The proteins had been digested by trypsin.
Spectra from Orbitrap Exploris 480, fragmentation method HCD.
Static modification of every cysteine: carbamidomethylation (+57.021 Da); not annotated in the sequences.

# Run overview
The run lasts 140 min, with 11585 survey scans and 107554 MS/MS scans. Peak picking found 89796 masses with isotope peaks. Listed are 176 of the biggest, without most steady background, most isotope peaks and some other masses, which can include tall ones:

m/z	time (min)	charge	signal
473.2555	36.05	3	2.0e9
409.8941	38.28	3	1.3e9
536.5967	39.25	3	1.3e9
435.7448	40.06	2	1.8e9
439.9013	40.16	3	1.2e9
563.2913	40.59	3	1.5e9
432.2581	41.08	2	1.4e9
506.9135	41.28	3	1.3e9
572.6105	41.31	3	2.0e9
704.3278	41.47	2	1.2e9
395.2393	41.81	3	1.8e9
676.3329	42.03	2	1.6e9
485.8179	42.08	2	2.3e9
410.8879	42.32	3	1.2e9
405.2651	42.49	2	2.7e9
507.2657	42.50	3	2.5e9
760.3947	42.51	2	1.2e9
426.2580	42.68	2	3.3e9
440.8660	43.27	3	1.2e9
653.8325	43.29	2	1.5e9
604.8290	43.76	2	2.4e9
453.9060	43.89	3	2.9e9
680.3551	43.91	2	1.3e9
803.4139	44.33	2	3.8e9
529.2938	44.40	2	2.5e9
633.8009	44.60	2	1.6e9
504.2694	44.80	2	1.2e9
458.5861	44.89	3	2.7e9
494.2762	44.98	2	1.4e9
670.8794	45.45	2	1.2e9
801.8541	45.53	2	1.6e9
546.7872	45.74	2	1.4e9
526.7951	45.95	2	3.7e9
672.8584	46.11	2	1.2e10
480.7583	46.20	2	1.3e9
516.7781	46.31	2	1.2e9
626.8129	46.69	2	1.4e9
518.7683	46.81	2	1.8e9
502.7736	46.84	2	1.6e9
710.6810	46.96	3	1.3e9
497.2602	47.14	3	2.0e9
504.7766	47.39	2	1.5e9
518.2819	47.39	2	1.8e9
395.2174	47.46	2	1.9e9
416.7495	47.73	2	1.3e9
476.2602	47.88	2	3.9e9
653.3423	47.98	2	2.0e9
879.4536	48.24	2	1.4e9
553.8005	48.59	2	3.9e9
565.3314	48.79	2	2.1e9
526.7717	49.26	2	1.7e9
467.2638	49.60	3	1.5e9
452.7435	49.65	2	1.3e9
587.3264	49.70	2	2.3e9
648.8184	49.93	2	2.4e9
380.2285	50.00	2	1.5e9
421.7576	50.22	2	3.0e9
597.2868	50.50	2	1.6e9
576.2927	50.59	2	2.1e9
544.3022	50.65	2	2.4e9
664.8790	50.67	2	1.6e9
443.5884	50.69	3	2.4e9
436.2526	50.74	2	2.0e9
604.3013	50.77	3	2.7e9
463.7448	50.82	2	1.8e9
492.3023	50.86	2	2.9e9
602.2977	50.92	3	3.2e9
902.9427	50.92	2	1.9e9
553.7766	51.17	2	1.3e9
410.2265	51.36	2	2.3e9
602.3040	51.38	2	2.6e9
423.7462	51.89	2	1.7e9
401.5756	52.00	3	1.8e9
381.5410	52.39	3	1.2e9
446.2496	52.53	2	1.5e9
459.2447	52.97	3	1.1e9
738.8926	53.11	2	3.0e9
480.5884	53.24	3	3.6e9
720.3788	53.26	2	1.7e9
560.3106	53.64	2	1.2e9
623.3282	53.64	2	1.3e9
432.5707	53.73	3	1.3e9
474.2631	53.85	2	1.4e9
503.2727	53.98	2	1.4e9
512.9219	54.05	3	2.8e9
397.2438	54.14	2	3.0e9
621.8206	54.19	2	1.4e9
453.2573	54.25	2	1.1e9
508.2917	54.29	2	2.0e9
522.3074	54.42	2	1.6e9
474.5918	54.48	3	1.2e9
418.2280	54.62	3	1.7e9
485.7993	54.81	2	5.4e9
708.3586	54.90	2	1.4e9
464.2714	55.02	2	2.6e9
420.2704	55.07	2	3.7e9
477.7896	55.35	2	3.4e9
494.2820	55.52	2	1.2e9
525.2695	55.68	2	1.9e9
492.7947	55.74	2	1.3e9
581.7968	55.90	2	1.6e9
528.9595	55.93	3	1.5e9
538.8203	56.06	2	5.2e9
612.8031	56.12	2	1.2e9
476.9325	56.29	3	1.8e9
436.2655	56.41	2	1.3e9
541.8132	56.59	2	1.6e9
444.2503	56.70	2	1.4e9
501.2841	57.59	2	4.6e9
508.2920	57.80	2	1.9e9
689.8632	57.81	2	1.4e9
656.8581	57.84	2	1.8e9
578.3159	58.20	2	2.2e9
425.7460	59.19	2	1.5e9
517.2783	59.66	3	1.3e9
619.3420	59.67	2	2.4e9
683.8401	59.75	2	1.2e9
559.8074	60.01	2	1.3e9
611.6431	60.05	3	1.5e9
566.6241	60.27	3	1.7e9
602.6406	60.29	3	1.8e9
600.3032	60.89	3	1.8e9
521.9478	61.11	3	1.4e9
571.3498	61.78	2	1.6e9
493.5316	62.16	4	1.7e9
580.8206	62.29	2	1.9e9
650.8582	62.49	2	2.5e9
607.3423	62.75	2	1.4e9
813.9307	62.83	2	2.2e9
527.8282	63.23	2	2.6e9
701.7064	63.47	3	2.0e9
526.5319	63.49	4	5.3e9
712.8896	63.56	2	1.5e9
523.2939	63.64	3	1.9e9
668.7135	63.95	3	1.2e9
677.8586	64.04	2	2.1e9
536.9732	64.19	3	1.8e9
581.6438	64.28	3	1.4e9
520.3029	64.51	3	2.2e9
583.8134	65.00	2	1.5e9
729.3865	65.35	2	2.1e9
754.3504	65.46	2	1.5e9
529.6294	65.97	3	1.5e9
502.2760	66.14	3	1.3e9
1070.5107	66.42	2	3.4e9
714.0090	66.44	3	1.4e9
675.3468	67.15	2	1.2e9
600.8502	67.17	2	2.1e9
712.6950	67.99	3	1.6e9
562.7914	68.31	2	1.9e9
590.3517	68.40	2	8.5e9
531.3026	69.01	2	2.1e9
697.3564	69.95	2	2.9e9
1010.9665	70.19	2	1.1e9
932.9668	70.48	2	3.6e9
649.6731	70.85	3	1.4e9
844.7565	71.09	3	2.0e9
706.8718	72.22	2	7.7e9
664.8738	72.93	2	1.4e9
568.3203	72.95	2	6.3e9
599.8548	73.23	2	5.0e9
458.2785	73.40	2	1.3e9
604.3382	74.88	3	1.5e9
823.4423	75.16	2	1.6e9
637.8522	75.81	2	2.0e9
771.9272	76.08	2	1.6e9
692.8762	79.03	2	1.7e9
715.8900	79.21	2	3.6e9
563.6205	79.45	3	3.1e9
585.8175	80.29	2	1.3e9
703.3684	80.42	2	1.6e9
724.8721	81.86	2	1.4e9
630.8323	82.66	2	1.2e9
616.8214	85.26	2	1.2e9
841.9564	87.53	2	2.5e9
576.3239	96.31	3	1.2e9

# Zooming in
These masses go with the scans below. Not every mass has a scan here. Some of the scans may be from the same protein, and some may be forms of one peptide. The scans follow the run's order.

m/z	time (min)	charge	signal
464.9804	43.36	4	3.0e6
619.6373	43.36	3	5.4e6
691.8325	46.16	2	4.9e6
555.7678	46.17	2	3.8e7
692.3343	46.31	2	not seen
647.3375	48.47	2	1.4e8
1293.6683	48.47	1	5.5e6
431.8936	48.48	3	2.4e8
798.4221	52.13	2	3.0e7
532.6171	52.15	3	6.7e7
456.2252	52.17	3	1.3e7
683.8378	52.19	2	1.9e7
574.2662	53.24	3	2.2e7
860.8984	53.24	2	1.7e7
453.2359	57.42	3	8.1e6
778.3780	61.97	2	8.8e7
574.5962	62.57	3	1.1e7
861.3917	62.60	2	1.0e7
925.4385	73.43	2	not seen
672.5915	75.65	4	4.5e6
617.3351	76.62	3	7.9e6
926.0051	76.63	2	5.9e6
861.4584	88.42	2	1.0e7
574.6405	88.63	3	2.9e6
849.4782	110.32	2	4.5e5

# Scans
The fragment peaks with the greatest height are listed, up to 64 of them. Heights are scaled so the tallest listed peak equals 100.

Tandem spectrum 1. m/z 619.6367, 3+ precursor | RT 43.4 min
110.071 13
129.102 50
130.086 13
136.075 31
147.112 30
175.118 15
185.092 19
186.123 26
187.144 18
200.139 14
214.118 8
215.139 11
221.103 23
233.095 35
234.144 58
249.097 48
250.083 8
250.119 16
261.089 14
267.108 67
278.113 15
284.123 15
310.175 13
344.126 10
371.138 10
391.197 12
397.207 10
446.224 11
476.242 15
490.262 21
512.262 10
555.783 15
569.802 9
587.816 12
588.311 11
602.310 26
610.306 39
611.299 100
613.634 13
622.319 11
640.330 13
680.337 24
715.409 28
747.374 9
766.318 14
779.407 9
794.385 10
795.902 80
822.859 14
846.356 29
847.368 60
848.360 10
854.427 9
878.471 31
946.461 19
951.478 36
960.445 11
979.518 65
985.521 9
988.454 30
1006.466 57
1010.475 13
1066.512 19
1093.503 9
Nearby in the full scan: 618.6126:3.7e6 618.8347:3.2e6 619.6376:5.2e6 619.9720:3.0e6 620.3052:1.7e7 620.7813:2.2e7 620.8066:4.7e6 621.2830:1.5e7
Best candidate: EHPGEIKDPSENTLYK
Assignment confidence: 0.90
From: SusC/RagA family TonB-linked outer membrane protein (DWX27_10575, A0A415NAB7, Bacteroides intestinalis)
Fragment ions: 110.071 (Imm-H) | 129.102 (y1-H2O) | 130.086 (y1-NH3) | 136.075 (Imm-Y) | 147.112 (y1) | 249.097 (b2-H2O) | 267.108 (b2) | 284.123 (internal-PGE) | 310.175 (y2) | 397.207 (internal-PGEI) | 476.242 (y8(2+)) | 613.634 (precursor-H2O(3+)) | 640.330 (internal-PGEIKD) | 747.374 (y13(2+)) | 795.902 (y14(2+)) | 854.427 (y7) | 951.478 (y8) | 1066.512 (y9)

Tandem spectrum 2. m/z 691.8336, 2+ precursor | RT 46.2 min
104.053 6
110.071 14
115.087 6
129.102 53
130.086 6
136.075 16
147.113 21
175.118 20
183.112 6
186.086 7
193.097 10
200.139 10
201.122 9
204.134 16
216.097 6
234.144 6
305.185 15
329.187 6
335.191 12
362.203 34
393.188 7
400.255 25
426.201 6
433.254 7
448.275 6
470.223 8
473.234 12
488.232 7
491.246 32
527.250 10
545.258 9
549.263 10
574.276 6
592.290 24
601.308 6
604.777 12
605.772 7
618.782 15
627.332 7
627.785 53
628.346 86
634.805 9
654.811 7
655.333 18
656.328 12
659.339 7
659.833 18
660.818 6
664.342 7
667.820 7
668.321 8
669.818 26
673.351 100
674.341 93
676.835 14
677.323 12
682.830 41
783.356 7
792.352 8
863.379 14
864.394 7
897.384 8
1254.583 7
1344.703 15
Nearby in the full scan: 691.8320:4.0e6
Best candidate: KADADVIM(ox)GMTSK
Assignment confidence: 0.55
Other contenders: KADADVIMGM(ox)TSK (prob. 0.35)
The fragments leave the site open.
From: SusC/RagA family TonB-linked outer membrane protein (DWX27_10575, A0A415NAB7, Bacteroides intestinalis)
Fragment ions, assuming the first: 104.053 (Imm-M) | 129.102 (y1-H2O) | 130.086 (y1-NH3) | 147.113 (y1) | 183.112 (b2-NH3) | 200.139 (b2) | 234.144 (y2) | 335.191 (y3) | 618.782 (b12(2+)) | 627.785 (y12(2+)) | 659.833 (precursor-CH4SO(2+)) | 682.830 (precursor-H2O(2+))

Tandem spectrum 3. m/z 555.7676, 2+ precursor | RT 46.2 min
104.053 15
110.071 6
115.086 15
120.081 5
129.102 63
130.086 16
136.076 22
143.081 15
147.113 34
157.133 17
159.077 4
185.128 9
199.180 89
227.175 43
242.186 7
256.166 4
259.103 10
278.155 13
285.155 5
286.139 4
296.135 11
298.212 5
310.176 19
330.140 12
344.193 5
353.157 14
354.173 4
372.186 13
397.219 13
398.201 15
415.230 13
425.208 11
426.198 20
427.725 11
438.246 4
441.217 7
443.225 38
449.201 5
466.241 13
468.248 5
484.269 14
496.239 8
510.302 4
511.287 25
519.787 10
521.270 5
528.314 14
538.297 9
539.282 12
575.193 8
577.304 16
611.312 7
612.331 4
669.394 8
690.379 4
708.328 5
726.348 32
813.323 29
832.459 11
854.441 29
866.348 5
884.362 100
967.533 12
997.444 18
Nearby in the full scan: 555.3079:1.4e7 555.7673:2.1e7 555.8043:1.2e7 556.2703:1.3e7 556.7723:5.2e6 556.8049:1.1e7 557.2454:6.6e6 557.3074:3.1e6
Best candidate: LLASDDADYK
Assignment confidence: 0.99
From: SusC/RagA family TonB-linked outer membrane protein (DWX27_10575, A0A415NAB7, Bacteroides intestinalis)
Fragment ions: 129.102 (y1-H2O) | 130.086 (y1-NH3) | 136.076 (Imm-Y) | 147.113 (y1) | 199.180 (a2) | 227.175 (b2) | 298.212 (b3) | 310.176 (y2) | 496.239 (y4) | 813.323 (y7) | 866.348 (y8-H2O) | 884.362 (y8) | 997.444 (y9)
Another precursor seems to contribute: AALKDGLYMK [z=2] - 143.081 (b2) | 256.166 (b3) | 278.155 (y2) | 441.217 (y3) | 669.394 (b7) | 726.348 (y6) | 832.459 (b8) | 854.441 (y7) | 967.533 (y8)

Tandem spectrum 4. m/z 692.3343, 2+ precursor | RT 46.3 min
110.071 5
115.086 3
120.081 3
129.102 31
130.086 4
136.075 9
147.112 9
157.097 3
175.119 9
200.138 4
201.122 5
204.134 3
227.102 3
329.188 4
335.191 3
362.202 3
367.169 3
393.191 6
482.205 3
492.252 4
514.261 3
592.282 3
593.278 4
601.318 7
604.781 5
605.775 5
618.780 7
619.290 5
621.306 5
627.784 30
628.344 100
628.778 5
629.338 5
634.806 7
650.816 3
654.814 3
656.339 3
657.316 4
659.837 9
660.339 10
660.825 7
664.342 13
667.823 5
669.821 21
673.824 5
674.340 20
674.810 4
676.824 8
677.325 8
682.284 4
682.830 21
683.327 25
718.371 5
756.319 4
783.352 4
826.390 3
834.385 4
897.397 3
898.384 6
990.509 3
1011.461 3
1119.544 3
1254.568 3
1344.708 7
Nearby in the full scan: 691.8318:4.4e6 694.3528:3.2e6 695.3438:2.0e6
Best candidate: none found

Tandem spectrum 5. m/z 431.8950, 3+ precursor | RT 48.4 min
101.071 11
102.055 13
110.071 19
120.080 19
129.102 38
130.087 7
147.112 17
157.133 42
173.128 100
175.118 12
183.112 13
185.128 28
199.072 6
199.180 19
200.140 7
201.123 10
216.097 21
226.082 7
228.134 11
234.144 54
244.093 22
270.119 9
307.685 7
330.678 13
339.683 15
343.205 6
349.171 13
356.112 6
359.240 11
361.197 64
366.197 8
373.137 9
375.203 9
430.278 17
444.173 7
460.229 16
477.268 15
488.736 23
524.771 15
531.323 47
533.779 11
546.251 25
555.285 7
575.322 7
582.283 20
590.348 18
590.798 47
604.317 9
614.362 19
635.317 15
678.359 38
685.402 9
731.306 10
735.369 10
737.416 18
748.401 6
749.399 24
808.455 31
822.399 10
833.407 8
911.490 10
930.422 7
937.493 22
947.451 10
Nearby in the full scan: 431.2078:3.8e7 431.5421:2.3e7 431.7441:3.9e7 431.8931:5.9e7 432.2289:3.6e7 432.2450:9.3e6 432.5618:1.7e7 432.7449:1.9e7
Best candidate: INEEAFLKDSK
Assignment confidence: 0.99
From: SusC/RagA family TonB-linked outer membrane protein (DWX27_10575, A0A415NAB7, Bacteroides intestinalis)
Fragment ions: 102.055 (Imm-E) | 120.080 (Imm-F) | 129.102 (y1-H2O) | 130.087 (y1-NH3) | 147.112 (y1) | 200.140 (a2) | 228.134 (b2) | 234.144 (y2) | 349.171 (y3) | 373.137 (internal-NEE) | 444.173 (internal-NEEA) | 477.268 (y4) | 524.771 (y9-H2O(2+)) | 533.779 (y9(2+)) | 582.283 (y10-NH3(2+)) | 590.348 (y5) | 590.798 (y10(2+)) | 737.416 (y6) | 808.455 (y7) | 937.493 (y8)

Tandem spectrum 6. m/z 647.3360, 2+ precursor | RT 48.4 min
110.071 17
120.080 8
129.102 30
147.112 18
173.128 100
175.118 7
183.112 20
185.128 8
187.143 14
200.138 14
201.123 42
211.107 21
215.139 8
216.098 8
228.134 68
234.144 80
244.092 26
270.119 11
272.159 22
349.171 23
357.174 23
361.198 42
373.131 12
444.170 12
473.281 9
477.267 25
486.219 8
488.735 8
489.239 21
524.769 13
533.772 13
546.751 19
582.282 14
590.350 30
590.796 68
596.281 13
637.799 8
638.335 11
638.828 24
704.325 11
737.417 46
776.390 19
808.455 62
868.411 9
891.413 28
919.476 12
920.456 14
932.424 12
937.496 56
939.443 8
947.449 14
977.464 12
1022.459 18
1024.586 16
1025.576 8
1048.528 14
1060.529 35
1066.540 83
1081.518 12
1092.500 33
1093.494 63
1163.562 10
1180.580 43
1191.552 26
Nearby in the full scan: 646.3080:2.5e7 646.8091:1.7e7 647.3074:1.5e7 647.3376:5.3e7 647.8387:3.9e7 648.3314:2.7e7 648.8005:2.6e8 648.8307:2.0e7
The same neutral mass as scan 5, in a different charge state and at about the same time. Shared peaks include scan 5's y3, y4, y5, y6, y7, y8, y9(2+) and y10(2+).
Best candidate: INEEAFLKDSK
Assignment confidence: 0.99
From: SusC/RagA family TonB-linked outer membrane protein (DWX27_10575, A0A415NAB7, Bacteroides intestinalis)
Fragment ions: 120.080 (Imm-F) | 129.102 (y1-H2O) | 147.112 (y1) | 200.138 (a2) | 211.107 (b2-NH3) | 216.098 (internal-NE-CO) | 228.134 (b2) | 234.144 (y2) | 244.092 (internal-NE) | 349.171 (y3) | 357.174 (b3) | 444.170 (internal-NEEA) | 477.267 (y4) | 486.219 (b4) | 524.769 (y9-H2O(2+)) | 533.772 (y9(2+)) | 582.282 (y10-NH3(2+)) | 590.350 (y5) | 590.796 (y10(2+)) | 638.335 (precursor-H2O(2+)) | 638.828 (precursor-NH3(2+)) | 704.325 (b6) | 737.417 (y6) | 808.455 (y7) | 937.496 (y8) | 1048.528 (y9-H2O) | 1060.529 (b9) | 1066.540 (y9) | 1163.562 (y10-NH3) | 1180.580 (y10)
Another precursor seems to contribute: TVAMDSTDGLQR [z=2] - 175.118 (y1) | 201.123 (b2) | 272.159 (b3) | 473.281 (y4) | 776.390 (y7) | 891.413 (y8) | 1022.459 (y9) | 1093.494 (y10)

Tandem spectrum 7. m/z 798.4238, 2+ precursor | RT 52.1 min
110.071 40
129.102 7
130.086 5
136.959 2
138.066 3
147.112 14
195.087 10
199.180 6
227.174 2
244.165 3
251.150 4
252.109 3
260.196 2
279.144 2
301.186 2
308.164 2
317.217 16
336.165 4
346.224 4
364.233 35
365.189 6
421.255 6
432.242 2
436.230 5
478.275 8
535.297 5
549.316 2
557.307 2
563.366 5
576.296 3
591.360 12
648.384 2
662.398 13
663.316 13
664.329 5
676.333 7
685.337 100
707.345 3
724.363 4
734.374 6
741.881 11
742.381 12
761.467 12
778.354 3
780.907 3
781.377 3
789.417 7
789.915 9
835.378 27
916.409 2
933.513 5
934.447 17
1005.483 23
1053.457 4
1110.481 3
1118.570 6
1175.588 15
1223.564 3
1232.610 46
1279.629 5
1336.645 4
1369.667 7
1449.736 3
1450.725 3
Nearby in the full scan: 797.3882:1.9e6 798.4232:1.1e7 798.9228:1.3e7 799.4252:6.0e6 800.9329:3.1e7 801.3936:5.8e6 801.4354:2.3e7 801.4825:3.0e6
Best candidate: ILHGGLAVGDSGSDGIK
Assignment confidence: 0.99
From: SusC/RagA family TonB-linked outer membrane protein (DWX27_10575, A0A415NAB7, Bacteroides intestinalis)
Fragment ions: 110.071 (Imm-H) | 129.102 (y1-H2O) | 130.086 (y1-NH3) | 147.112 (y1) | 195.087 (internal-HG) | 199.180 (a2) | 227.174 (b2) | 251.150 (internal-LH) | 252.109 (internal-HGG) | 260.196 (y2) | 317.217 (y3) | 346.224 (b3-H2O) | 364.233 (b3) | 365.189 (internal-LHGG) | 421.255 (b4) | 432.242 (y4) | 478.275 (b5) | 563.366 (a6) | 576.296 (y6) | 591.360 (b6) | 662.398 (b7) | 676.333 (y15-H2O(2+)) | 685.337 (y15(2+)) | 741.881 (y16(2+)) | 742.381 (y16(2+) isotope) | 761.467 (b8) | 778.354 (y8) | 789.417 (precursor-H2O(2+)) | 789.915 (precursor-NH3(2+)) | 835.378 (y9) | 933.513 (b10) | 934.447 (y10) | 1005.483 (y11) | 1118.570 (y12) | 1175.588 (y13) | 1232.610 (y14) | 1279.629 (b14) | 1336.645 (b15) | 1369.667 (y15) | 1449.736 (b16)

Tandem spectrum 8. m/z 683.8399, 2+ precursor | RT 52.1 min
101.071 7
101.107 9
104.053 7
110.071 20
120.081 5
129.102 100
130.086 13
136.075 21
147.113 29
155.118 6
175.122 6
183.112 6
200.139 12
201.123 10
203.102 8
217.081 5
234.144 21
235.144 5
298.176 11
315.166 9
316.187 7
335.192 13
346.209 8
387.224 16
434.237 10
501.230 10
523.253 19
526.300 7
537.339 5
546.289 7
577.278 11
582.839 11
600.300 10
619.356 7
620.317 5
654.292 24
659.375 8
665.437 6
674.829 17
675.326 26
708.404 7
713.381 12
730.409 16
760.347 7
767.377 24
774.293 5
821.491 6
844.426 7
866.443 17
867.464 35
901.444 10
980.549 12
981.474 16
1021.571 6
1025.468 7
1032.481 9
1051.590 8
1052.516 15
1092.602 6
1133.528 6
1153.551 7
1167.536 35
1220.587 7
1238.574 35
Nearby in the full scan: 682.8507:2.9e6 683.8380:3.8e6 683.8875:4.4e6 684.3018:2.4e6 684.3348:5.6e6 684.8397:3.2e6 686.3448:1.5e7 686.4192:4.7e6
Best candidate: KADADVIMGMTSK
Assignment confidence: 0.99
From: SusC/RagA family TonB-linked outer membrane protein (DWX27_10575, A0A415NAB7, Bacteroides intestinalis)
Fragment ions: 101.107 (a1) | 104.053 (Imm-M) | 129.102 (y1-H2O) | 130.086 (y1-NH3) | 147.113 (y1) | 183.112 (b2-NH3) | 200.139 (b2) | 234.144 (y2) | 315.166 (b3) | 335.192 (y3) | 501.230 (b5) | 523.253 (y5) | 600.300 (b6) | 654.292 (y6) | 674.829 (precursor-H2O(2+)) | 675.326 (precursor-NH3(2+)) | 713.381 (b7) | 767.377 (y7) | 844.426 (b8) | 866.443 (y8) | 901.444 (b9) | 981.474 (y9) | 1032.481 (b10) | 1052.516 (y10) | 1133.528 (b11) | 1167.536 (y11) | 1238.574 (y12)
Another precursor seems to contribute: TTLAIHAIAEAQK [z=2] - 203.102 (b2) | 316.187 (b3) | 346.209 (y3) | 387.224 (b4) | 546.289 (y5) | 659.375 (y6) | 708.404 (b7) | 730.409 (y7) | 821.491 (b8) | 867.464 (y8) | 980.549 (y9) | 1021.571 (b10) | 1051.590 (y10) | 1092.602 (b11)

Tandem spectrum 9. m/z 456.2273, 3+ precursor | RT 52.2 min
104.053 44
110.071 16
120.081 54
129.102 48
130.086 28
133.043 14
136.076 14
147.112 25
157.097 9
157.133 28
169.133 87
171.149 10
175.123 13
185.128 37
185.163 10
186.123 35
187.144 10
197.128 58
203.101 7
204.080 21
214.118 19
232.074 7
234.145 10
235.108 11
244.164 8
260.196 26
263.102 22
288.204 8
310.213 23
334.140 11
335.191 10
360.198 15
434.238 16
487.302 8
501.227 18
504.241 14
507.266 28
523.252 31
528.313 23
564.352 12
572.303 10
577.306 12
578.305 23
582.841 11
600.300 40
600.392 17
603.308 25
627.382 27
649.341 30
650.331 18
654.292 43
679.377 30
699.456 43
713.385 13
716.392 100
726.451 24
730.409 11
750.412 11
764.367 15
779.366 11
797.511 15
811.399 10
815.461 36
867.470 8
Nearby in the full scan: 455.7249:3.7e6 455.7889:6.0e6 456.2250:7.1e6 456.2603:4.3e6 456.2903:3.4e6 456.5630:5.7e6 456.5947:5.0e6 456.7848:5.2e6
Same neutral mass as scan 8, at another charge and at about the same time. The peaks in common include scan 8's b5, b6, b7, y1, y2, y3, y5 and y6.
Best candidate: KADADVIMGMTSK
Assignment confidence: 0.99
From: SusC/RagA family TonB-linked outer membrane protein (DWX27_10575, A0A415NAB7, Bacteroides intestinalis)
Fragment ions: 104.053 (Imm-M) | 129.102 (y1-H2O) | 130.086 (y1-NH3) | 147.112 (y1) | 234.145 (y2) | 335.191 (y3) | 501.227 (b5) | 523.252 (y5) | 572.303 (a6) | 600.300 (b6) | 654.292 (y6) | 713.385 (b7)
Another precursor seems to contribute: FDAAFGGAR [z=2] - 263.102 (b2) | 334.140 (b3) | 360.198 (y4) | 507.266 (y5) | 578.305 (y6) | 649.341 (y7) | 764.367 (y8)

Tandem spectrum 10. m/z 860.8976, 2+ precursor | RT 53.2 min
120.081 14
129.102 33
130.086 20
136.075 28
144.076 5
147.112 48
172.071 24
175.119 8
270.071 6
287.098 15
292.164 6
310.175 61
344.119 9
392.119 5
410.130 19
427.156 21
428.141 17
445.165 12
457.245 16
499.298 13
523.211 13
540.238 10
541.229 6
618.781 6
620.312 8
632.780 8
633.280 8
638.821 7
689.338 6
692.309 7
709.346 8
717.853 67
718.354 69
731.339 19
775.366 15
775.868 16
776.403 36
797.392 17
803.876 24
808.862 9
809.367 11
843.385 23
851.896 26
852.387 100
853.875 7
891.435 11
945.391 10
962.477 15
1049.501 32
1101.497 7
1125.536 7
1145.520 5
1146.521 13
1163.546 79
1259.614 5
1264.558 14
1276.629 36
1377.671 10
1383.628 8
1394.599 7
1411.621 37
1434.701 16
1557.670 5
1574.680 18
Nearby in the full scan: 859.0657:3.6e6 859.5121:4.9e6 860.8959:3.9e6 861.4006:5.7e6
Best candidate: NGDGTINSADRYFYK
Assignment confidence: 0.99
From: SusC/RagA family TonB-linked outer membrane protein (DWX27_10575, A0A415NAB7, Bacteroides intestinalis)
Fragment ions: 120.081 (Imm-F) | 129.102 (y1-H2O) | 130.086 (y1-NH3) | 136.075 (Imm-Y) | 144.076 (a2) | 147.112 (y1) | 172.071 (b2) | 270.071 (b3-NH3) | 287.098 (b3) | 292.164 (y2-H2O) | 310.175 (y2) | 344.119 (b4) | 427.156 (b5-H2O) | 428.141 (b5-NH3) | 445.165 (b5) | 457.245 (y3) | 540.238 (b6-H2O) | 541.229 (b6-NH3) | 620.312 (y4) | 632.780 (b12(2+)) | 633.280 (b12(2+) isotope) | 638.821 (y10(2+)) | 689.338 (y11(2+)) | 709.346 (y12-NH3(2+)) | 717.853 (y12(2+)) | 718.354 (y12(2+) isotope) | 775.366 (y13(2+)) | 775.868 (y13(2+) isotope) | 776.403 (y5) | 803.876 (y14(2+)) | 851.896 (precursor-H2O(2+)) | 852.387 (precursor-NH3(2+)) | 891.435 (y6) | 945.391 (b10) | 962.477 (y7) | 1049.501 (y8) | 1101.497 (b11) | 1146.521 (y9-NH3) | 1163.546 (y9) | 1259.614 (y10-NH3) | 1264.558 (b12) | 1276.629 (y10) | 1377.671 (y11) | 1383.628 (a13) | 1394.599 (b13-NH3) | 1411.621 (b13) | 1434.701 (y12) | 1557.670 (b14-NH3) | 1574.680 (b14)

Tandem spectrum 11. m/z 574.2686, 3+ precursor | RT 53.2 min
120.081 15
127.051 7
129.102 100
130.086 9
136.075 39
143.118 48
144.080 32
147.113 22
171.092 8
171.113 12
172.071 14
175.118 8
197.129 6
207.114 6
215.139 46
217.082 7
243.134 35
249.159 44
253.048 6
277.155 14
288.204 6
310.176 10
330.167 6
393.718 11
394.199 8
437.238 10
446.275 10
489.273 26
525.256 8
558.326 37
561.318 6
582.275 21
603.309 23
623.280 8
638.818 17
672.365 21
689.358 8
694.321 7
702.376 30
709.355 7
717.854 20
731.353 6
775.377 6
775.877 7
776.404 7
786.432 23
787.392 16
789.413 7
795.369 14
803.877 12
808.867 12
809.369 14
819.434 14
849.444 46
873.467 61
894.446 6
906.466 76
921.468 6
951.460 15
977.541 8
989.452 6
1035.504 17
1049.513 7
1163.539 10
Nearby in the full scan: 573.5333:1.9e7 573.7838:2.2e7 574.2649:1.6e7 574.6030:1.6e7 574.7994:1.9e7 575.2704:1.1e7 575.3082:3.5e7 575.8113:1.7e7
The same neutral mass as scan 10, at another charge and at about the same time. Recurring here: that scan's y2, y5, y8, y9, y10(2+), y12(2+), y13(2+) and y14(2+).
Best candidate: NGDGTINSADRYFYK
Assignment confidence: 0.99
From: SusC/RagA family TonB-linked outer membrane protein (DWX27_10575, A0A415NAB7, Bacteroides intestinalis)
Fragment ions: 120.081 (Imm-F) | 129.102 (y1-H2O) | 130.086 (y1-NH3) | 136.075 (Imm-Y) | 147.113 (y1) | 172.071 (b2) | 310.176 (y2) | 525.256 (y8(2+)) | 582.275 (y9(2+)) | 638.818 (y10(2+)) | 717.854 (y12(2+)) | 775.377 (y13(2+)) | 775.877 (y13(2+) isotope) | 776.404 (y5) | 795.369 (y14-NH3(2+)) | 803.877 (y14(2+)) | 1049.513 (y8) | 1163.539 (y9)
Another precursor seems to contribute: GIKFVGEEIR [z=2] - 171.113 (b2) | 175.118 (y1) | 288.204 (y2) | 446.275 (b4) | 603.309 (y5) | 702.376 (y6) | 849.444 (y7) | 977.541 (y8)

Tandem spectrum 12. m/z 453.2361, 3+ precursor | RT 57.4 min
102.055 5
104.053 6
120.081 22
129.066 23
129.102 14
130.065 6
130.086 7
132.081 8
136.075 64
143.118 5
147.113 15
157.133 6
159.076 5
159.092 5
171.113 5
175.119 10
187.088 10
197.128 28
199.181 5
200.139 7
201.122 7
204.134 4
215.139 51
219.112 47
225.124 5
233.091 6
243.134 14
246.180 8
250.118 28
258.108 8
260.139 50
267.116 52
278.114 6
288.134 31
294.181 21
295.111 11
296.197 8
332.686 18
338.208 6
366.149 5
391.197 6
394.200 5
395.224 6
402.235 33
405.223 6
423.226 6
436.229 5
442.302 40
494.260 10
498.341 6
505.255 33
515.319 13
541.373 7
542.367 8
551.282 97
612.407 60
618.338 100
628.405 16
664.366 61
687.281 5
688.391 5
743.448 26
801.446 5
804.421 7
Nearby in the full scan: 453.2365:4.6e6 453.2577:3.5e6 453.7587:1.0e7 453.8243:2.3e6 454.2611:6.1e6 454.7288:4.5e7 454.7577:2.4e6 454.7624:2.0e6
Best candidate: no peptide assigned
Part of the spectrum fits: YMAVPVVK [z=2] - 147.113 (y1) | 246.180 (y2) | 295.111 (b2) | 366.149 (b3) | 442.302 (y4) | 541.373 (y5) | 612.407 (y6) | 743.448 (y7)

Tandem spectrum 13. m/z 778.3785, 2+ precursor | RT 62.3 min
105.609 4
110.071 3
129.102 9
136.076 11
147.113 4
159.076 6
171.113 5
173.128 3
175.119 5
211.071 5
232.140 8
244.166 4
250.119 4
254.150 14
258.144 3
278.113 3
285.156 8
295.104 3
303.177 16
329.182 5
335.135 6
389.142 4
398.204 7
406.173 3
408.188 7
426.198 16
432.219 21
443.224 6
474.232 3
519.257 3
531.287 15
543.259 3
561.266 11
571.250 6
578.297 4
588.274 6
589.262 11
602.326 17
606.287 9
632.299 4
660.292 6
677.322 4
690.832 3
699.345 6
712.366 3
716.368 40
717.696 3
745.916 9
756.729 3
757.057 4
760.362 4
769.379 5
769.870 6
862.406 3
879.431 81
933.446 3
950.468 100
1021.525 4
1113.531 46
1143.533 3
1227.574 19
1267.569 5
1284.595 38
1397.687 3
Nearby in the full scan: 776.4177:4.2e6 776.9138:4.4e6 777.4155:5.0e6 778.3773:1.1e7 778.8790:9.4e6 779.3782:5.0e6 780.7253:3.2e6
Best candidate: ASLGNYAYNAVEAGR
Assignment confidence: 0.99
From: SusC/RagA family TonB-linked outer membrane protein (DWX27_10575, A0A415NAB7, Bacteroides intestinalis)
Fragment ions: 136.076 (Imm-Y) | 159.076 (b2) | 171.113 (internal-LG) | 175.119 (y1) | 232.140 (y2) | 244.166 (a3) | 250.119 (internal-NY-CO) | 254.150 (b3-H2O) | 258.144 (internal-SLG) | 278.113 (internal-NY) | 285.156 (internal-LGN) | 303.177 (y3) | 329.182 (b4) | 335.135 (internal-GNY) | 406.173 (internal-GNYA) | 426.198 (b5-NH3) | 432.219 (y4) | 443.224 (b5) | 531.287 (y5) | 578.297 (a6) | 588.274 (b6-H2O) | 589.262 (b6-NH3) | 602.326 (y6) | 606.287 (b6) | 660.292 (b7-NH3) | 677.322 (b7) | 690.832 (y13-NH3(2+)) | 699.345 (y13(2+)) | 716.368 (y7) | 769.379 (precursor-H2O(2+)) | 769.870 (precursor-NH3(2+)) | 862.406 (y8-NH3) | 879.431 (y8) | 933.446 (y9-NH3) | 950.468 (y9) | 1113.531 (y10) | 1227.574 (y11) | 1267.569 (y12-NH3) | 1284.595 (y12) | 1397.687 (y13)

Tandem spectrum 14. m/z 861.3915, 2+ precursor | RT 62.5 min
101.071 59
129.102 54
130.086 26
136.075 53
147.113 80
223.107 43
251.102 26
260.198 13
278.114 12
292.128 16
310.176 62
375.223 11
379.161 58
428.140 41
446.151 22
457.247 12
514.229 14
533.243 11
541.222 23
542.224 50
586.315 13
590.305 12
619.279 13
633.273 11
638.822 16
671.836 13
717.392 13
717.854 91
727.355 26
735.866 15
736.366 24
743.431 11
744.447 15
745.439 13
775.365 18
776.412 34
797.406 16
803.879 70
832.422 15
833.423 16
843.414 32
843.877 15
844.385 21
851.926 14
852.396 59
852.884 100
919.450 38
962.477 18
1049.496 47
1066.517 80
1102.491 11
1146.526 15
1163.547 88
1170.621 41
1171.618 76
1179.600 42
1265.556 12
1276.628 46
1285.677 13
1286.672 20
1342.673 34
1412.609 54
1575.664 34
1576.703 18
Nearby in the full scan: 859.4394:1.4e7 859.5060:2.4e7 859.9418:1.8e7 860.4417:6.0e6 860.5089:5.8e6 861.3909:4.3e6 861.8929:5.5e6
Relative to scan 11, this peptide measures about 0.98 Da heavier. The peaks in common include scan 11's y2, y5, y8, y9, y10(2+), y12(2+), y13(2+) and y14(2+).
Best candidate: N(deam)GDGTINSADRYFYK
Assignment confidence: 0.99
From: SusC/RagA family TonB-linked outer membrane protein (DWX27_10575, A0A415NAB7, Bacteroides intestinalis)
Fragment ions: 129.102 (y1-H2O) | 130.086 (y1-NH3) | 136.075 (Imm-Y) | 147.113 (y1) | 310.176 (y2) | 428.140 (b5-H2O) | 446.151 (b5) | 457.247 (y3) | 541.222 (b6-H2O) | 633.273 (b12(2+)) | 638.822 (y10(2+)) | 717.854 (y12(2+)) | 775.365 (y13(2+)) | 776.412 (y5) | 803.879 (y14(2+)) | 852.396 (precursor-H2O(2+)) | 852.884 (precursor-NH3(2+)) | 962.477 (y7) | 1049.496 (y8) | 1102.491 (b11) | 1146.526 (y9-NH3) | 1163.547 (y9) | 1265.556 (b12) | 1276.628 (y10) | 1412.609 (b13) | 1575.664 (b14)

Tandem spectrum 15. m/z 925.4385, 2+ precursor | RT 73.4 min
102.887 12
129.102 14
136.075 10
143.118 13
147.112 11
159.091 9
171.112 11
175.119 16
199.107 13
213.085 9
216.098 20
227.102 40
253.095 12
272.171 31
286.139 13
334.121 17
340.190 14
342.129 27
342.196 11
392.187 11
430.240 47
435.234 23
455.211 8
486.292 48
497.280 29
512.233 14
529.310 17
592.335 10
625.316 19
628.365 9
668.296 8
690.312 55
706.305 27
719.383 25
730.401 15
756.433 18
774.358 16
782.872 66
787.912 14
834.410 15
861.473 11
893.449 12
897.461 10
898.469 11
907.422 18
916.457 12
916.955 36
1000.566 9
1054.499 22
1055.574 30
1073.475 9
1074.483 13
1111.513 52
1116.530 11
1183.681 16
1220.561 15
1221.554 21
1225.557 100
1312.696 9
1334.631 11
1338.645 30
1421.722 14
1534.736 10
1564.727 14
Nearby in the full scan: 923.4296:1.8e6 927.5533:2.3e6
Best candidate: GIDPEINGGYDGNIYPR
Assignment confidence: 0.99
From: SusC/RagA family TonB-linked outer membrane protein (DWX27_10575, A0A415NAB7, Bacteroides intestinalis)
Fragment ions: 136.075 (Imm-Y) | 143.118 (a2) | 171.112 (b2) | 175.119 (y1) | 272.171 (y2) | 286.139 (b3) | 342.129 (internal-DPE) | 435.234 (y3) | 455.211 (internal-IDPE) | 512.233 (b5) | 625.316 (b6) | 719.383 (y6) | 774.358 (y14-NH3(2+)) | 782.872 (y14(2+)) | 834.410 (y7) | 1054.499 (y9) | 1111.513 (y10) | 1225.557 (y11) | 1338.645 (y12) | 1564.727 (y14)

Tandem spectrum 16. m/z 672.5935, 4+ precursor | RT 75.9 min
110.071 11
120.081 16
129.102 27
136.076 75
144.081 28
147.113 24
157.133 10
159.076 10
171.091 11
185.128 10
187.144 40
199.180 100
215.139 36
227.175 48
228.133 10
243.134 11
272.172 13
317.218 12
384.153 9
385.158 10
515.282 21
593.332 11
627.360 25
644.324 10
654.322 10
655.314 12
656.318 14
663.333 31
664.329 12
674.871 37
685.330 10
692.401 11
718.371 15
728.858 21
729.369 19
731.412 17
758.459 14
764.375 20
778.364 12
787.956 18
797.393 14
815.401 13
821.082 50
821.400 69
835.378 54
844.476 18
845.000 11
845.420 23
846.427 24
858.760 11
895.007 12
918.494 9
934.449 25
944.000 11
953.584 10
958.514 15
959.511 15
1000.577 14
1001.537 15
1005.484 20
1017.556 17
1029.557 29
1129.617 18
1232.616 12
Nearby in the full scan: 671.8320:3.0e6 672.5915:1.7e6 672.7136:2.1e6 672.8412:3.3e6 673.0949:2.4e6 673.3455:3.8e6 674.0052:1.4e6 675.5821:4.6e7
Relative to scan 7, the neutral mass is about 1091.51 Da heavier. The peaks in common include scan 7's y1, y3, y8, y9, y10, y11, y14 and y15(2+).
Best candidate: LLASDDADYKILHGGLAVGDSGSDGIK
Assignment confidence: 0.99
From: SusC/RagA family TonB-linked outer membrane protein (DWX27_10575, A0A415NAB7, Bacteroides intestinalis)
Fragment ions: 110.071 (Imm-H) | 129.102 (y1-H2O) | 136.076 (Imm-Y) | 147.113 (y1) | 199.180 (a2) | 227.175 (b2) | 228.133 (internal-GGL) | 317.218 (y3) | 644.324 (y26(4+)) | 663.333 (y7) | 685.330 (y15(2+)) | 778.364 (y8) | 797.393 (y24(3+)) | 835.378 (y9) | 858.760 (y26(3+)) | 934.449 (y10) | 944.000 (y19(2+)) | 1005.484 (y11) | 1232.616 (y14)

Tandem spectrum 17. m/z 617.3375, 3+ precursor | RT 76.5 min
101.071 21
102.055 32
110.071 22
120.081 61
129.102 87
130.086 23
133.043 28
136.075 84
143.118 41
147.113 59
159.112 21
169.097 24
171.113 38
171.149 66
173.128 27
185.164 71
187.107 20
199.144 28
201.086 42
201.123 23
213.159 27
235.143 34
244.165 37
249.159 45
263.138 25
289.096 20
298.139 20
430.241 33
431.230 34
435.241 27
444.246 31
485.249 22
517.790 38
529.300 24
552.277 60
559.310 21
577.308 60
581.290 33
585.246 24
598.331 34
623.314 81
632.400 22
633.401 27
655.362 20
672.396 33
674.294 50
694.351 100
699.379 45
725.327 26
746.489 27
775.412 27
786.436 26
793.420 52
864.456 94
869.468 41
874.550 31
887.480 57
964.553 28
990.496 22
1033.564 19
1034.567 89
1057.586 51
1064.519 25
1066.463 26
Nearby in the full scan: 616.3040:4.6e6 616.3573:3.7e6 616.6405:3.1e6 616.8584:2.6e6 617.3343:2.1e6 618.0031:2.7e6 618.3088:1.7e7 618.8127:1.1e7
Best candidate: KTTDLINTVAVAAGSNFK
Assignment confidence: 0.99
From: SusC/RagA family TonB-linked outer membrane protein (DWX27_10575, A0A415NAB7, Bacteroides intestinalis)
Fragment ions: 120.081 (Imm-F) | 129.102 (y1-H2O) | 130.086 (y1-NH3) | 147.113 (y1) | 435.241 (b8-H2O(2+)) | 444.246 (b8(2+)) | 529.300 (b10(2+)) | 552.277 (y5) | 559.310 (b5) | 623.314 (y6) | 655.362 (b6-NH3) | 672.396 (b6) | 694.351 (y7) | 775.412 (y8-H2O) | 786.436 (b7) | 793.420 (y8) | 864.456 (y9) | 869.468 (b8-H2O) | 887.480 (b8) | 1057.586 (b10)

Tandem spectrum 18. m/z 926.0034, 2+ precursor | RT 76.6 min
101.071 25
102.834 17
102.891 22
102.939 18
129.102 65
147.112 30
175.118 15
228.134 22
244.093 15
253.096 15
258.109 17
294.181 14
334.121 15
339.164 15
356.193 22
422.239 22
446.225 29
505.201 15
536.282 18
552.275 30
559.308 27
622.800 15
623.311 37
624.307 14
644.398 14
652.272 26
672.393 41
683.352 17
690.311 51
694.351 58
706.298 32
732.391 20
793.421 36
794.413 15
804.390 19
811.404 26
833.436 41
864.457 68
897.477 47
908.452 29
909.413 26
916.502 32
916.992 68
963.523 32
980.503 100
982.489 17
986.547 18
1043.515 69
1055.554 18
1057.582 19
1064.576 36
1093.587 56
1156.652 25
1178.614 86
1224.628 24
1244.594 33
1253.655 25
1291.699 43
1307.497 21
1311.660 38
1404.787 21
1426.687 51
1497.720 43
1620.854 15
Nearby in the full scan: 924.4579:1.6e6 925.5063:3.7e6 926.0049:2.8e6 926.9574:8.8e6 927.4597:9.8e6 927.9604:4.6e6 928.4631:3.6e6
Best candidate: KTTDLINTVAVAAGSNFK as its M+1 isotope
Assignment confidence: 0.99
From: SusC/RagA family TonB-linked outer membrane protein (DWX27_10575, A0A415NAB7, Bacteroides intestinalis)
Fragment ions: 129.102 (y1-H2O) | 147.112 (y1) | 294.181 (y2) | 446.225 (b4) | 552.275 (y5) | 559.308 (b5) | 623.311 (y6) | 644.398 (a6) | 672.393 (b6) | 694.351 (y7) | 793.421 (y8) | 864.457 (y9) | 916.502 (precursor-H2O(2+)) | 916.992 (precursor-NH3(2+)) | 963.523 (y10) | 986.547 (b9) | 1057.582 (b10) | 1064.576 (y11) | 1156.652 (b11) | 1178.614 (y12) | 1291.699 (y13) | 1404.787 (y14) | 1620.854 (y16)

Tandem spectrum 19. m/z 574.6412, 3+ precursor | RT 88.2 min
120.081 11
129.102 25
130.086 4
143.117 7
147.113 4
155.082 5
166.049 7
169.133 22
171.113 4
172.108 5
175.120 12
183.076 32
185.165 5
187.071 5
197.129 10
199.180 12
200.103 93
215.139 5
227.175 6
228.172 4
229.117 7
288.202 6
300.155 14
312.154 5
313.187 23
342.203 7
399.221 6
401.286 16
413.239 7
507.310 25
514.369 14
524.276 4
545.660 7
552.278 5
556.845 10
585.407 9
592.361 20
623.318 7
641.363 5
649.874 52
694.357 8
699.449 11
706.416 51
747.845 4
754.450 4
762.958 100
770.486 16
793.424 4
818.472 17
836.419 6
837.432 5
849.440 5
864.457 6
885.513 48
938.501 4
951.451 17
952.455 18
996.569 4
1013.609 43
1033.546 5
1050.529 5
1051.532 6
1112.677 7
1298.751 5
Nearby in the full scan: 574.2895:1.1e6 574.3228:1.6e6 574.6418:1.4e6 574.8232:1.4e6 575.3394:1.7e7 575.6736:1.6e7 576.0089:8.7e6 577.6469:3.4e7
Compared with scan 17, this peptide measures about 128.09 Da lighter. Shared peaks include that scan's y1, y5, y6, y7, y8 and y9.
Best candidate: TTDLINTVAVAAGSNFK
Assignment confidence: 0.90
From: SusC/RagA family TonB-linked outer membrane protein (DWX27_10575, A0A415NAB7, Bacteroides intestinalis)
Fragment ions: 120.081 (Imm-F) | 129.102 (y1-H2O) | 130.086 (y1-NH3) | 147.113 (y1) | 524.276 (y11-NH3(2+)) | 552.278 (y5) | 623.318 (y6) | 694.357 (y7) | 793.424 (y8) | 864.457 (y9)
Another precursor seems to contribute: AQLLDAVKDANAIIIR [z=3] - 175.120 (y1) | 200.103 (b2) | 288.202 (y2) | 313.187 (b3) | 401.286 (y3) | 514.369 (y4) | 585.407 (y5) | 699.449 (y6) | 770.486 (y7) | 885.513 (y8) | 1013.609 (y9) | 1112.677 (y10) | 1298.751 (y12)

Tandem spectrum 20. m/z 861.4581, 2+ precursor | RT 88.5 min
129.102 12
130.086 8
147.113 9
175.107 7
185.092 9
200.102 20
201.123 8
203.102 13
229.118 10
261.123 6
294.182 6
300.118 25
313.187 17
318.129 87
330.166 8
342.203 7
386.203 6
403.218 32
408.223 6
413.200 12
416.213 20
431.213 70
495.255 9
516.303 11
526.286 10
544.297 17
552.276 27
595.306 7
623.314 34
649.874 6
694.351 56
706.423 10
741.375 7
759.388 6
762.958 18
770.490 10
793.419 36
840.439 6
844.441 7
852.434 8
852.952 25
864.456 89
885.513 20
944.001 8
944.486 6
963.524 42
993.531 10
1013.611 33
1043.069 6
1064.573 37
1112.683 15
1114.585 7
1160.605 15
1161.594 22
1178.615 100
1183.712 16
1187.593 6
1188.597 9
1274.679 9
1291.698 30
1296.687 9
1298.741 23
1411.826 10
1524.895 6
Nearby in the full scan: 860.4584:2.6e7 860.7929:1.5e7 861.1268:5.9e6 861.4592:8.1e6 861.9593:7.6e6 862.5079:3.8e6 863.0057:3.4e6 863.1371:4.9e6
Same neutral mass as scan 19, at another charge and at about the same time. Recurring here: scan 19's y1, y5, y6, y7, y8 and y9.
Best candidate: TTDLINTVAVAAGSNFK
Assignment confidence: 0.99
From: SusC/RagA family TonB-linked outer membrane protein (DWX27_10575, A0A415NAB7, Bacteroides intestinalis)
Fragment ions: 129.102 (y1-H2O) | 130.086 (y1-NH3) | 147.113 (y1) | 175.107 (a2) | 185.092 (b2-H2O) | 200.102 (internal-AAG) | 201.123 (internal-TV) | 203.102 (b2) | 229.118 (internal-DL) | 294.182 (y2) | 300.118 (b3-H2O) | 313.187 (internal-AVAA) | 318.129 (b3) | 330.166 (internal-TDL) | 342.203 (internal-DLI) | 386.203 (internal-NTVA) | 403.218 (a4) | 408.223 (y3) | 413.200 (b4-H2O) | 431.213 (b4) | 495.255 (y4) | 516.303 (a5) | 526.286 (b5-H2O) | 544.297 (b5) | 552.276 (y5) | 623.314 (y6) | 694.351 (y7) | 741.375 (b7-H2O) | 759.388 (b7) | 793.419 (y8) | 840.439 (b8-H2O) | 864.456 (y9) | 963.524 (y10) | 1064.573 (y11) | 1160.605 (y12-H2O) | 1161.594 (y12-NH3) | 1178.615 (y12) | 1274.679 (y13-NH3) | 1291.698 (y13) | 1296.687 (b14-H2O)

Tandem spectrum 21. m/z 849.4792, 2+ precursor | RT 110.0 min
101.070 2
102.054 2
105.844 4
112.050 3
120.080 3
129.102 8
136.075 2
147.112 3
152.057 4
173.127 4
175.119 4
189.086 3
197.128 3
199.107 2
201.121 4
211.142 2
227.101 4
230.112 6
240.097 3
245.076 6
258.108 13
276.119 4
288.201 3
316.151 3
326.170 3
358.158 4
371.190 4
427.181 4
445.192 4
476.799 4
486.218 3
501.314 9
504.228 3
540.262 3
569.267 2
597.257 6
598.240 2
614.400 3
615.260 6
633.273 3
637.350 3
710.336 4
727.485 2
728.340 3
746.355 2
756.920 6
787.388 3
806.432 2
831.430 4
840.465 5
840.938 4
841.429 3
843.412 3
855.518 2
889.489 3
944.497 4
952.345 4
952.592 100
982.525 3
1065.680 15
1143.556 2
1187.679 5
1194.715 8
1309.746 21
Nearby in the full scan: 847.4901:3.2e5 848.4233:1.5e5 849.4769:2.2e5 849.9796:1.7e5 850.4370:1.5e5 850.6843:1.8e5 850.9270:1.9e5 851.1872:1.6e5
Best candidate: STSIDELPQLINVLR
Assignment confidence: 0.99
From: Sugar transferase (DWZ32_11630, A0AB37MBM5, Bacteroides intestinalis)
Fragment ions: 101.070 (Imm-Q) | 102.054 (Imm-E) | 173.127 (internal-SI-CO) | 175.119 (y1) | 189.086 (b2) | 201.121 (internal-SI) | 211.142 (internal-LP) | 245.076 (internal-DE) | 258.108 (b3-H2O) | 276.119 (b3) | 288.201 (y2) | 316.151 (internal-SID) | 358.158 (internal-IDE) | 371.190 (b4-H2O) | 445.192 (internal-SIDE) | 476.799 (y8(2+)) | 486.218 (b5-H2O) | 501.314 (y4) | 504.228 (b5) | 614.400 (y5) | 615.260 (b6-H2O) | 633.273 (b6) | 727.485 (y6) | 728.340 (b7-H2O) | 746.355 (b7) | 840.465 (precursor-H2O(2+)) | 843.412 (b8) | 952.592 (y8) | 1065.680 (y9) | 1194.715 (y10) | 1309.746 (y11)

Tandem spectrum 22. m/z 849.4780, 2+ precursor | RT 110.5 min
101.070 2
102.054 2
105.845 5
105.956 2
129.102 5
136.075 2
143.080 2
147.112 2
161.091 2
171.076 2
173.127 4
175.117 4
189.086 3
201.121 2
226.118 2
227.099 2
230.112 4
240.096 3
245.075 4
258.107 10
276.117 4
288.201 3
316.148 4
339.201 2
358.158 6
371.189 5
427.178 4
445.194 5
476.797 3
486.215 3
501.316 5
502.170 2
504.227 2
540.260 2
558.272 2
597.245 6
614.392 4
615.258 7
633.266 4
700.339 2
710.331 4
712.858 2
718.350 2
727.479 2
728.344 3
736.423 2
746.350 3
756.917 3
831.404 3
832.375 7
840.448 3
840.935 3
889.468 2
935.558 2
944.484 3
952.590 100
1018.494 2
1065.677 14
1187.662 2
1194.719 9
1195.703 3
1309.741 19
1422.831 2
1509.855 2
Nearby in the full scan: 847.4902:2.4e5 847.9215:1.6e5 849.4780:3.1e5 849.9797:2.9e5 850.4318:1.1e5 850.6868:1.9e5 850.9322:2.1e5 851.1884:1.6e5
The same precursor as scan 21 and at about the same time. Recurring here: that scan's y4, y5, y6, y8, y8(2+), y9, y10 and y11.
Best candidate: STSIDELPQLINVLR
Assignment confidence: 0.99
From: Sugar transferase (DWZ32_11630, A0AB37MBM5, Bacteroides intestinalis)
Fragment ions: 101.070 (Imm-Q) | 102.054 (Imm-E) | 161.091 (a2) | 171.076 (b2-H2O) | 173.127 (internal-SI-CO) | 175.117 (y1) | 189.086 (b2) | 201.121 (internal-SI) | 226.118 (internal-PQ) | 245.075 (internal-DE) | 258.107 (b3-H2O) | 276.117 (b3) | 288.201 (y2) | 316.148 (internal-SID) | 339.201 (internal-LPQ) | 358.158 (internal-IDE) | 371.189 (b4-H2O) | 476.797 (y8(2+)) | 486.215 (b5-H2O) | 501.316 (y4) | 504.227 (b5) | 614.392 (y5) | 615.258 (b6-H2O) | 633.266 (b6) | 727.479 (y6) | 728.344 (b7-H2O) | 746.350 (b7) | 935.558 (y8-NH3) | 952.590 (y8) | 1065.677 (y9) | 1194.719 (y10) | 1309.741 (y11) | 1422.831 (y12) | 1509.855 (y13)

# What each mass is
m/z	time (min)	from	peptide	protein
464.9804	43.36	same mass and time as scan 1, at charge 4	EHPGEIKDPSENTLYK	SusC/RagA family TonB-linked outer membrane protein (A0A415NAB7)
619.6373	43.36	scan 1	EHPGEIKDPSENTLYK	SusC/RagA family TonB-linked outer membrane protein (A0A415NAB7)
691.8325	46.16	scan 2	KADADVIM(ox)GMTSK (site uncertain)	SusC/RagA family TonB-linked outer membrane protein (A0A415NAB7)
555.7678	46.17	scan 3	LLASDDADYK	SusC/RagA family TonB-linked outer membrane protein (A0A415NAB7)
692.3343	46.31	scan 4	not assigned	-
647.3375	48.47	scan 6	INEEAFLKDSK	SusC/RagA family TonB-linked outer membrane protein (A0A415NAB7)
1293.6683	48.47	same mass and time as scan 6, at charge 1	INEEAFLKDSK	SusC/RagA family TonB-linked outer membrane protein (A0A415NAB7)
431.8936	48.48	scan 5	INEEAFLKDSK	SusC/RagA family TonB-linked outer membrane protein (A0A415NAB7)
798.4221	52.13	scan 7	ILHGGLAVGDSGSDGIK	SusC/RagA family TonB-linked outer membrane protein (A0A415NAB7)
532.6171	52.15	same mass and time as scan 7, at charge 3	ILHGGLAVGDSGSDGIK	SusC/RagA family TonB-linked outer membrane protein (A0A415NAB7)
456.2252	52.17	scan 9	KADADVIMGMTSK	SusC/RagA family TonB-linked outer membrane protein (A0A415NAB7)
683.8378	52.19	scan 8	KADADVIMGMTSK	SusC/RagA family TonB-linked outer membrane protein (A0A415NAB7)
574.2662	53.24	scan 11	NGDGTINSADRYFYK	SusC/RagA family TonB-linked outer membrane protein (A0A415NAB7)
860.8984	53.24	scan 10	NGDGTINSADRYFYK	SusC/RagA family TonB-linked outer membrane protein (A0A415NAB7)
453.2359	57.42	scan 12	not assigned	-
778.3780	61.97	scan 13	ASLGNYAYNAVEAGR	SusC/RagA family TonB-linked outer membrane protein (A0A415NAB7)
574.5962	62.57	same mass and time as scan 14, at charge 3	N(deam)GDGTINSADRYFYK	SusC/RagA family TonB-linked outer membrane protein (A0A415NAB7)
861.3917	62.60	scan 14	N(deam)GDGTINSADRYFYK	SusC/RagA family TonB-linked outer membrane protein (A0A415NAB7)
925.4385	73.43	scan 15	GIDPEINGGYDGNIYPR	SusC/RagA family TonB-linked outer membrane protein (A0A415NAB7)
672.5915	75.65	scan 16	LLASDDADYKILHGGLAVGDSGSDGIK	SusC/RagA family TonB-linked outer membrane protein (A0A415NAB7)
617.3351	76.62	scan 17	KTTDLINTVAVAAGSNFK	SusC/RagA family TonB-linked outer membrane protein (A0A415NAB7)
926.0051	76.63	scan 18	KTTDLINTVAVAAGSNFK as its M+1 isotope	SusC/RagA family TonB-linked outer membrane protein (A0A415NAB7)
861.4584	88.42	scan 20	TTDLINTVAVAAGSNFK	SusC/RagA family TonB-linked outer membrane protein (A0A415NAB7)
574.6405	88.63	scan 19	TTDLINTVAVAAGSNFK	SusC/RagA family TonB-linked outer membrane protein (A0A415NAB7)
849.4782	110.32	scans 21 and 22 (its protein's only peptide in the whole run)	STSIDELPQLINVLR	Sugar transferase (A0AB37MBM5) (rests on one peptide)

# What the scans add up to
- Scans 1, 2, 3, 5, 6, 7, 8, 9, 10, 11, 13, 14, 15, 16, 17, 18, 19 and 20: 11 peptides of SusC/RagA family TonB-linked outer membrane protein (DWX27_10575, A0A415NAB7, Bacteroides intestinalis). These scans cover residues 577-592, 644-654, 741-758, 805-831, 864-891, 905-919 and 1003-1019 of its 1031 residues.